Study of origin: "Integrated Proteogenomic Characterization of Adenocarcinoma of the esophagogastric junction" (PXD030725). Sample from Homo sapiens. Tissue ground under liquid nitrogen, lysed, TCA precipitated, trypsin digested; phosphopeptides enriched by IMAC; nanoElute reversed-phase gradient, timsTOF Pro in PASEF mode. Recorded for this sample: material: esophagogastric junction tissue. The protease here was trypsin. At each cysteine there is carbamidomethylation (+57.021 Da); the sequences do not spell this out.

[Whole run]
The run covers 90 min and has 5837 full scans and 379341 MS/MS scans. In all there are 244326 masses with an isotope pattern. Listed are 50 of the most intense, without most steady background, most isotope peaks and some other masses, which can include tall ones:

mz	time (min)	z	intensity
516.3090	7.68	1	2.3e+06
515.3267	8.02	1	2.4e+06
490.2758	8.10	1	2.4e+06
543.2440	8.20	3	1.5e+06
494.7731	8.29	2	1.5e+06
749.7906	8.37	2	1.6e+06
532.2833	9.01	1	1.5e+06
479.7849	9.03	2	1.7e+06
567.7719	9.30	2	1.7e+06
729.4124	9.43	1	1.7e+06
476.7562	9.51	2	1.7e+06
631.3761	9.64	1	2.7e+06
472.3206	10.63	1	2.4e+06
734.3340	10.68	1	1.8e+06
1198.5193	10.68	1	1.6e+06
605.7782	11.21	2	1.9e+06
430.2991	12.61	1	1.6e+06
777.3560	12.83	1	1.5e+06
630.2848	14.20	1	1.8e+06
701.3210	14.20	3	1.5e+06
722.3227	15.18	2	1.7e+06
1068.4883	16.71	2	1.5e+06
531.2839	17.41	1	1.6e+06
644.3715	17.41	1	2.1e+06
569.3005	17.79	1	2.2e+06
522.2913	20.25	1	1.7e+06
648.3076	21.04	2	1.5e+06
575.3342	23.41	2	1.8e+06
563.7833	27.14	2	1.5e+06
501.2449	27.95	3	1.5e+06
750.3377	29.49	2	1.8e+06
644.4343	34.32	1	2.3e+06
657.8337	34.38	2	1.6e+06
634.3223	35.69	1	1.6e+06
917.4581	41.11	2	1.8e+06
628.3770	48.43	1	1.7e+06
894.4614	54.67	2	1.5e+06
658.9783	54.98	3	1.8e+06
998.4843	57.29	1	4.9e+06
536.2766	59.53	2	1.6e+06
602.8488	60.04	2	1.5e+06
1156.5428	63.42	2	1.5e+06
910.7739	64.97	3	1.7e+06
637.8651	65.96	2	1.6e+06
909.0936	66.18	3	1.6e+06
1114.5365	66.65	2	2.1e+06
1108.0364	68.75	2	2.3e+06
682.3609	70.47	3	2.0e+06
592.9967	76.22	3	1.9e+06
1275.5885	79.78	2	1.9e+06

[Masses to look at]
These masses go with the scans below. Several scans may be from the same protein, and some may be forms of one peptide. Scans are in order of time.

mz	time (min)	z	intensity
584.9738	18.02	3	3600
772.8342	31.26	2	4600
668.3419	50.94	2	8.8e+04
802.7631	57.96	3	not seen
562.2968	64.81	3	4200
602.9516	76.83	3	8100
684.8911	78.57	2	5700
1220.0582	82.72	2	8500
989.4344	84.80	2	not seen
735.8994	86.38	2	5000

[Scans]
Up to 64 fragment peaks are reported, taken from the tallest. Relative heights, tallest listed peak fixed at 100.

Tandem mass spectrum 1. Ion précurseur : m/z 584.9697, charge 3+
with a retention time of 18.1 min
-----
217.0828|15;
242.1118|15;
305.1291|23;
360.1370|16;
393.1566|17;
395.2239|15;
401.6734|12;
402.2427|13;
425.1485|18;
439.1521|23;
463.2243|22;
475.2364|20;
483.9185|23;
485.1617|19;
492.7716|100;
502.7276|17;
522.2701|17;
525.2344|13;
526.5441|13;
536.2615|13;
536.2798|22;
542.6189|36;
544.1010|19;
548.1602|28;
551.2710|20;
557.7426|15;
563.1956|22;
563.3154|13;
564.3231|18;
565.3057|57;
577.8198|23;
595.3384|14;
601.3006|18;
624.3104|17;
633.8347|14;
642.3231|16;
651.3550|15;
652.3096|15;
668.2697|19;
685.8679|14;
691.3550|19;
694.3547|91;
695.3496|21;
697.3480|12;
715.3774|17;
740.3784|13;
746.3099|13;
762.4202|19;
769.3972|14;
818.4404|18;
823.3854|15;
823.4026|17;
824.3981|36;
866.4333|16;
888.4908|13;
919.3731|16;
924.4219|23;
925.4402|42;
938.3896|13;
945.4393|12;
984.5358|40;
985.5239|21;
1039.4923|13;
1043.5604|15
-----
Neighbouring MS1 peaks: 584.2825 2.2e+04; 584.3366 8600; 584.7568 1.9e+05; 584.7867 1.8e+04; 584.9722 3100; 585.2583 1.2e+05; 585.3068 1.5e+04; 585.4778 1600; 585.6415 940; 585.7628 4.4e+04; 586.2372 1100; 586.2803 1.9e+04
Peak assignments:
ion	m/z
y8 2+	492.7716
y10 2+	577.8198
b8-H2O	652.3096
y5	691.3550
y14 2+	762.4202
b9	769.3972
b10	866.4333
y8	984.5358
Putative IDs:
  GATGPSQAVPPVEHHLR - 0.90
Source protein: Hexosaminidase D (HEXD, Q8WVB3)

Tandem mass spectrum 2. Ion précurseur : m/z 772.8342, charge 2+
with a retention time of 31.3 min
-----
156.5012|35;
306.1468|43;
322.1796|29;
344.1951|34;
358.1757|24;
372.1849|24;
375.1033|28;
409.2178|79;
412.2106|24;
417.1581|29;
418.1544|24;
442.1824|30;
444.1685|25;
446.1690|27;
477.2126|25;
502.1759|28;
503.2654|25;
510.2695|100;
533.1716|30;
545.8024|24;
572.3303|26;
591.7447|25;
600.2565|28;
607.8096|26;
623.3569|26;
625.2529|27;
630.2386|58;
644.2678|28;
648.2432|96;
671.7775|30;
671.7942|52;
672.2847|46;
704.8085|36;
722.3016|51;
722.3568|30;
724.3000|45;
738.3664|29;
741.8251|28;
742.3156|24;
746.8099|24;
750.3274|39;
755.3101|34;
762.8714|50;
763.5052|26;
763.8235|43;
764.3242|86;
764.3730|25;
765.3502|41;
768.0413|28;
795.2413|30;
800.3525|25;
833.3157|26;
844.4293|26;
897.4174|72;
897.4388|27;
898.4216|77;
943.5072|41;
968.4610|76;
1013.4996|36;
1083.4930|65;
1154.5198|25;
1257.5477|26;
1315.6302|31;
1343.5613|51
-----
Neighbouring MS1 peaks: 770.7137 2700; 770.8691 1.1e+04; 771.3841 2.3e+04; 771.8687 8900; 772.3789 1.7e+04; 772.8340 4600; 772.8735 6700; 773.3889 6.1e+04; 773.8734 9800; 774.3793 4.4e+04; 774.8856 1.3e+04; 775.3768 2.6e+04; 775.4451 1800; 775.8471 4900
Peak assignments:
ion	m/z
y3	409.2178
b5-H2O	444.1685
y4	510.2695
y5	623.3569
b7-H2O	630.2386
b7	648.2432
y12 2+	671.7942
y13 2+	722.3016
p-H2O 2+	763.8235
p-NH3 2+	764.3242
y7	897.4174
y7 isotope	898.4216
y8	968.4610
y9	1083.4930
Putative IDs:
  TTSGDDACNLTSFR - 0.99
Source protein: Dedicator of cytokinesis protein 7 (DOCK7, Q96N67)

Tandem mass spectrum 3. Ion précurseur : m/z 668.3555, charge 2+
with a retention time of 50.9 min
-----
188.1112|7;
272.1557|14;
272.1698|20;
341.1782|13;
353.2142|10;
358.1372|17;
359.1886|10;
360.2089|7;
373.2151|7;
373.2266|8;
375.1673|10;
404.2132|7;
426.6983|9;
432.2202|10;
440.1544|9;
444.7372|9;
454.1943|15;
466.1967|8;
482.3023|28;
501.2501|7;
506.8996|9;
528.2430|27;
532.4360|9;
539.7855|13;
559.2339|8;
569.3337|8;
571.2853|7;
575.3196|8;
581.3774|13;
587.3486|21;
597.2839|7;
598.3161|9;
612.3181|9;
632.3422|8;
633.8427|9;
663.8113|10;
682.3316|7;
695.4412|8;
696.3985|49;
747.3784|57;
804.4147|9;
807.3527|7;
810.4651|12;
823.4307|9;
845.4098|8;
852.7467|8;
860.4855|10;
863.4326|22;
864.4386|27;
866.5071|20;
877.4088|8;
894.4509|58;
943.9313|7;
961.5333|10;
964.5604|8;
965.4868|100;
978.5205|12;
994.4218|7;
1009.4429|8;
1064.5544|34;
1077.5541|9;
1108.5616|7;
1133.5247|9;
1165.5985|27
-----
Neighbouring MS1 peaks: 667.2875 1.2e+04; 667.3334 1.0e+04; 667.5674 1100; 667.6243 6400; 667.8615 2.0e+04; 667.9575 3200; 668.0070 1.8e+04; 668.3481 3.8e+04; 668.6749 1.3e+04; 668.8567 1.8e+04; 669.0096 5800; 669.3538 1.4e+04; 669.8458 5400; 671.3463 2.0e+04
Peak assignments:
ion	m/z
b3	272.1557
b4-H2O	353.2142
y3	373.2151
internal CTL	375.1673
y5-H2O	569.3337
y5	587.3486
y6	747.3784
y7-NH3	877.4088
y7	894.4509
y8	965.4868
y9	1064.5544
y10	1165.5985
Putative IDs:
  AVTVAFCTLPTR - 0.98
Source protein: Ceramide-1-phosphate transfer protein (CPTP, Q5TA50)
Probable second peptide in the scan: IGGNEGIDVPIPR (2+), giving y2 272.1698, b6 528.2430, y5 581.3774, y6 696.3985, y8 866.5071

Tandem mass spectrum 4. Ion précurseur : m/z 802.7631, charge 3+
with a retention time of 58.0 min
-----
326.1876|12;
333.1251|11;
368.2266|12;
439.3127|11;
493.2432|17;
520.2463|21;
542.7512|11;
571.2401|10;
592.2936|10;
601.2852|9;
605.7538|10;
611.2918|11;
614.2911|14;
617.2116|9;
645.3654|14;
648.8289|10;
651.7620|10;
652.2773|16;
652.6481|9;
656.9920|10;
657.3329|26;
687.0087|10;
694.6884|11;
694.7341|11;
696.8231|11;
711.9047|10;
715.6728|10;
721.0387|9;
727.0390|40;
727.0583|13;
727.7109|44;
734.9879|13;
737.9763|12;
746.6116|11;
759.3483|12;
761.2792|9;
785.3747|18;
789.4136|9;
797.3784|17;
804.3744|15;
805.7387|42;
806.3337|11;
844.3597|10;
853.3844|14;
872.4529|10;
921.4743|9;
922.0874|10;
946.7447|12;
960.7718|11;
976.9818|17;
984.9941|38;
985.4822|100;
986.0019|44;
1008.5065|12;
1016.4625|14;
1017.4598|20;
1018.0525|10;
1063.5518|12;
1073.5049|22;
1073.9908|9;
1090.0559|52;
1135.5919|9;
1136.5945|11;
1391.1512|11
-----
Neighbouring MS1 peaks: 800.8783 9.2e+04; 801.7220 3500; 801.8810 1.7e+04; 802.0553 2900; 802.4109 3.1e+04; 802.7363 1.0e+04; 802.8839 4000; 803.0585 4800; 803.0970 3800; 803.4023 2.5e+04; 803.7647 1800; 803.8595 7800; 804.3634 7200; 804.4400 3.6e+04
Peak assignments:
ion	m/z
y8 2+	493.2432
y18 3+	694.6884
y19 3+	727.0390
y17 2+	984.9941
y8	985.4822
y19 2+	1090.0559
Putative IDs:
  VKPLPGEEPLFTIPHTQEAFR - 0.35
Source protein: Tyrosine-protein kinase BAZ1B (BAZ1B, Q9UIG0), if the peptide is right

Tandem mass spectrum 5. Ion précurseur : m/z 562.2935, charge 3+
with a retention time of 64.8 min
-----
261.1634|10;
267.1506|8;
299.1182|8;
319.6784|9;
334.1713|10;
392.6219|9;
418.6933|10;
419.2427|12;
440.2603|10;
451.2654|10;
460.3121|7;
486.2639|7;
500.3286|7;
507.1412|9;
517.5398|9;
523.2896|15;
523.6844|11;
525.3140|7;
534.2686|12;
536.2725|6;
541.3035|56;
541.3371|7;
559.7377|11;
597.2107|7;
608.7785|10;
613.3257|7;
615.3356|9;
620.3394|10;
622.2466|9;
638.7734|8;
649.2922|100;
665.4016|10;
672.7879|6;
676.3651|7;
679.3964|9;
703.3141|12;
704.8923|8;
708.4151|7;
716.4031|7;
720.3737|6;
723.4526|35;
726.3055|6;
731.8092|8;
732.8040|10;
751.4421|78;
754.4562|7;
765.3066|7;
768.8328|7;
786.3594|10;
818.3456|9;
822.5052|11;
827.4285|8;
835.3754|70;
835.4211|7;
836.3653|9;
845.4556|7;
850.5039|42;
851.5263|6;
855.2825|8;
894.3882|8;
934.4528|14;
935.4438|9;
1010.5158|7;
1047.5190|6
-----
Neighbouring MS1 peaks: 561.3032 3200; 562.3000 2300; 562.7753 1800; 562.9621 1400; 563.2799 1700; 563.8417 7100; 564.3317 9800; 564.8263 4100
Peak assignments:
ion	m/z
b6 2+	319.6784
y3	419.2427
b4	440.2603
b5-H2O	523.2896
y4	534.2686
b5	541.3035
b6-H2O	620.3394
y5	649.2922
a7	723.4526
b7	751.4421
y6-NH3	818.3456
y6	835.3754
b8	850.5039
y7	934.4528
y8	1047.5190
Putative IDs:
  RPSVTPLVWDDMLR - 0.99
Source protein: Hexosaminidase D (HEXD, Q8WVB3)

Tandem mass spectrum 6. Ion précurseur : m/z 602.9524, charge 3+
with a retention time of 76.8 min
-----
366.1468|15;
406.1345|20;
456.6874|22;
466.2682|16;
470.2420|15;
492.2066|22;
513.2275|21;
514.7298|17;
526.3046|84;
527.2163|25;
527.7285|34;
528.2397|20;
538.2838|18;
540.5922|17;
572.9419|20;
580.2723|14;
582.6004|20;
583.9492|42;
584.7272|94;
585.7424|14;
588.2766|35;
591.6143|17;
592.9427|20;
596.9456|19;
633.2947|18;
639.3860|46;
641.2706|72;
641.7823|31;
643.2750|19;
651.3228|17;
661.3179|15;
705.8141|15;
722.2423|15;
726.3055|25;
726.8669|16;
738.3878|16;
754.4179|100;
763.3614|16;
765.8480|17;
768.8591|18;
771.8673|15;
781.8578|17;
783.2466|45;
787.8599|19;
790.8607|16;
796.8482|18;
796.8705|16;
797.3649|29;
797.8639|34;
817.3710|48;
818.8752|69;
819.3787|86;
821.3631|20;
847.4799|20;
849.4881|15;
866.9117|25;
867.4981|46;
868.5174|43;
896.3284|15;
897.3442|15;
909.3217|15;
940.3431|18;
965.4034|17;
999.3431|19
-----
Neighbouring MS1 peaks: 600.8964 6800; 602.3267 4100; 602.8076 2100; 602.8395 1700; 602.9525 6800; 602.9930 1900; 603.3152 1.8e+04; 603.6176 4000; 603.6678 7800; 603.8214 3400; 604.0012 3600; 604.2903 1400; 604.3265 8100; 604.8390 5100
Peak assignments: none made
Putative IDs: no reliable match

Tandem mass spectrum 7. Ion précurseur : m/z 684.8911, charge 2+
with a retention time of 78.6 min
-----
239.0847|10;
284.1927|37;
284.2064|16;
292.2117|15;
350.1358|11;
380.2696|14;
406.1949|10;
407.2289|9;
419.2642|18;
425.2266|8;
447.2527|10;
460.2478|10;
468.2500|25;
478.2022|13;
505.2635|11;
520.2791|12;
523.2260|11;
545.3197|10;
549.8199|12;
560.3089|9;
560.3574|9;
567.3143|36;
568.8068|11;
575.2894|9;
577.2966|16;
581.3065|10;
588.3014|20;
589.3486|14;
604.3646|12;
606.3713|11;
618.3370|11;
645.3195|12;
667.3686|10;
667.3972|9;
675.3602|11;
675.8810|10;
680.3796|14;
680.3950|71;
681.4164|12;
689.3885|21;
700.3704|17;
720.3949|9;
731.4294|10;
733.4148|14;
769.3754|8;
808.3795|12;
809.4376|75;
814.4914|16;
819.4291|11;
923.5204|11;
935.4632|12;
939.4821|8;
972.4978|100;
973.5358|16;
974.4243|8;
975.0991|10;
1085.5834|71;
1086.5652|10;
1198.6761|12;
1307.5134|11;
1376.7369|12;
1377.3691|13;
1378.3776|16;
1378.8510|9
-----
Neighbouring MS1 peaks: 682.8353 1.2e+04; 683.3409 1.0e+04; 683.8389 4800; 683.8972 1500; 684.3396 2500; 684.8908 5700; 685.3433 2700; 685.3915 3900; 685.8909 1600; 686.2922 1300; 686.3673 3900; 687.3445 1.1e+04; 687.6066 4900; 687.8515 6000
Peak assignments:
ion	m/z
b3	284.1927
internal LYE	406.1949
y4	468.2500
internal YEIV	505.2635
y5	567.3143
p-H2O 2+	675.8810
y6	680.3950
b6	689.3885
y7	809.4376
y8	972.4978
y9	1085.5834
y10	1198.6761
Putative IDs:
  GILLYEIVTYGK - 0.99
Source protein: Tyrosine-protein kinase Lyn (LYN, P07948)

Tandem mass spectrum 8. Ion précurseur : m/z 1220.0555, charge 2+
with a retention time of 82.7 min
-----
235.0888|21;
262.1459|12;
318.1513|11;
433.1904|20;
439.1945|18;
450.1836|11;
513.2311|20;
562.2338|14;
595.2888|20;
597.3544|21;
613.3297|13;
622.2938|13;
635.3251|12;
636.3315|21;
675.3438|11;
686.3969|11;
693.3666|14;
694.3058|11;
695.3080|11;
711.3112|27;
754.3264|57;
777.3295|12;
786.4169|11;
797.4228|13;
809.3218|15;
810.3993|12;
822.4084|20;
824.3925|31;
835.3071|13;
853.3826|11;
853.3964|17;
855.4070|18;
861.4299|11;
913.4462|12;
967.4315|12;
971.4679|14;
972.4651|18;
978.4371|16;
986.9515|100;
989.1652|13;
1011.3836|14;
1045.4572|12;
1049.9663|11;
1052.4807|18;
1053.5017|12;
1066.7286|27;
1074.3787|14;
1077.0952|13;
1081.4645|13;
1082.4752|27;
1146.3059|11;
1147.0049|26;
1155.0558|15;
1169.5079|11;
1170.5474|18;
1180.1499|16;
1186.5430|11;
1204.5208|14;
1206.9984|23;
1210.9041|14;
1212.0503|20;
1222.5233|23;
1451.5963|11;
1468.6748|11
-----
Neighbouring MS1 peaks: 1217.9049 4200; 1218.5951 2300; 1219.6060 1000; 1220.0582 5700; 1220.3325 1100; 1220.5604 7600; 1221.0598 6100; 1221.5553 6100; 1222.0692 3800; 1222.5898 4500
Peak assignments:
ion	m/z
y2	262.1459
b6	711.3112
y6	754.3264
b7	824.3925
y7	853.3964
y8	967.4315
b8	971.4679
y16-NH3 2+	978.4371
y16 2+	986.9515
y17 2+	1052.4807
y9	1081.4645
y12-NH3	1451.5963
Putative IDs:
  FSTMPFLFCNINNVCNFASR - 0.99
Source protein: Collagen alpha-1(IV) chain (COL4A1, P02462)

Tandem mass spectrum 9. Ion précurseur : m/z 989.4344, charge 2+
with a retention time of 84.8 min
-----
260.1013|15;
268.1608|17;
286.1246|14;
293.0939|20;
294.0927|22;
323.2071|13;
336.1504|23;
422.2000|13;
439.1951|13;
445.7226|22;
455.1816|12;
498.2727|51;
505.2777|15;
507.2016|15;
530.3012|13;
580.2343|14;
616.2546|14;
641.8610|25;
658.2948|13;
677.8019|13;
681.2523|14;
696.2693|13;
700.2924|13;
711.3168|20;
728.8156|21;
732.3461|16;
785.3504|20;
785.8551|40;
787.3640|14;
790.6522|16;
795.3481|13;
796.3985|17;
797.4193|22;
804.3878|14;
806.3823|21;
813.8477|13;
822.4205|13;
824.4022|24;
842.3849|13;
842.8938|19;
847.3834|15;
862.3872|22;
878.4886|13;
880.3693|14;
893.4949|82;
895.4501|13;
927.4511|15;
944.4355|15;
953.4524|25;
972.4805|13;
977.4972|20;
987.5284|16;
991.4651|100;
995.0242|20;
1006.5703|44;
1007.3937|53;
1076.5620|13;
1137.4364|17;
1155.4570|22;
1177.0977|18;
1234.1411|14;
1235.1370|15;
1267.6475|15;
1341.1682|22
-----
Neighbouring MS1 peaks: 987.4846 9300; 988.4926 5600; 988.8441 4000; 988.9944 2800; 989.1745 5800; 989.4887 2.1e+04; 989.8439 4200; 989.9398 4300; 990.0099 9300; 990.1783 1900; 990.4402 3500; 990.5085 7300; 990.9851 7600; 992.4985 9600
Peak assignments:
ion	m/z
y2	293.0939
b3	336.1504
b6	711.3168
b7-H2O	806.3823
b7	824.4022
y7	847.3834
b8-H2O	953.4524
y8	1007.3937
y9-NH3	1137.4364
Putative IDs:
  FSTMPFLFCNINNVCN - 0.65
Source protein: Collagen alpha-1(IV) chain (COL4A1, P02462), if the peptide is right

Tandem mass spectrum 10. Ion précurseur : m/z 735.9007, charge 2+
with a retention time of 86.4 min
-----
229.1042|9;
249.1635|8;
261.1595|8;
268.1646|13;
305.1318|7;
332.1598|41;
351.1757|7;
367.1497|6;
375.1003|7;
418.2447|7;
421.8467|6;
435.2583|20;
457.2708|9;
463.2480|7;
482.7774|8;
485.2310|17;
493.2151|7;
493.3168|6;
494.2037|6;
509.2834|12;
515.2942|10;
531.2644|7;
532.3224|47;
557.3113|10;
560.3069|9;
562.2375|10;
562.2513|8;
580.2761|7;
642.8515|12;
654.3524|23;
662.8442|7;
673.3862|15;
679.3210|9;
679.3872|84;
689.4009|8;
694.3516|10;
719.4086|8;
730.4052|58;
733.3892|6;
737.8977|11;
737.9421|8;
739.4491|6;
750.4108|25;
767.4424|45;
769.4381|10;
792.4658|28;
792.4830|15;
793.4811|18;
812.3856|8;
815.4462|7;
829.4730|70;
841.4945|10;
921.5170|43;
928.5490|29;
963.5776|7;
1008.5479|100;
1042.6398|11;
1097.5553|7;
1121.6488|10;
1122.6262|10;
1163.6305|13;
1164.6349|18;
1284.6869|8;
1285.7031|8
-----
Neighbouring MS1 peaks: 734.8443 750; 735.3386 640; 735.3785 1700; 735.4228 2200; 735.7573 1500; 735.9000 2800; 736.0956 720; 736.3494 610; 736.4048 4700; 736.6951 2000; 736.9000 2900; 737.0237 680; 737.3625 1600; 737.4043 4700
Peak assignments:
ion	m/z
b3-H2O	332.1598
y3-NH3	418.2447
a4	435.2583
b4	463.2480
y4-NH3	515.2942
y4	532.3224
y10 2+	642.8515
b6	679.3210
y5	679.3872
y6	792.4830
y7	921.5170
y8	1008.5479
y9	1121.6488
y10	1284.6869
Putative IDs:
  VSYLSEIFPLFR - 0.99
Source protein: Hexosaminidase D (HEXD, Q8WVB3)

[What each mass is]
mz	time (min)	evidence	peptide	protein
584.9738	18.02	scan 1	GATGPSQAVPPVEHHLR	HEXD
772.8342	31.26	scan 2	TTSGDDACNLTSFR	DOCK7
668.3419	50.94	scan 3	AVTVAFCTLPTR	CPTP
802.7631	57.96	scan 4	VKPLPGEEPLFTIPHTQEAFR (only a guess)	BAZ1B, if the peptide is right
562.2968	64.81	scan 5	RPSVTPLVWDDMLR	HEXD
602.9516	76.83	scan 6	not assigned	-
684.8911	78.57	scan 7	GILLYEIVTYGK	LYN
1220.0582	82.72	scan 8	FSTMPFLFCNINNVCNFASR	COL4A1
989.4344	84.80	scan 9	FSTMPFLFCNINNVCN (uncertain)	COL4A1, if the peptide is right
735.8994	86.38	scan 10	VSYLSEIFPLFR	HEXD

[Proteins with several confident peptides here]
- Scans 1, 5 and 10: 3 peptides of Hexosaminidase D (HEXD, Q8WVB3). These scans cover residues 23-34, 189-202 and 257-273 of its 486 residues.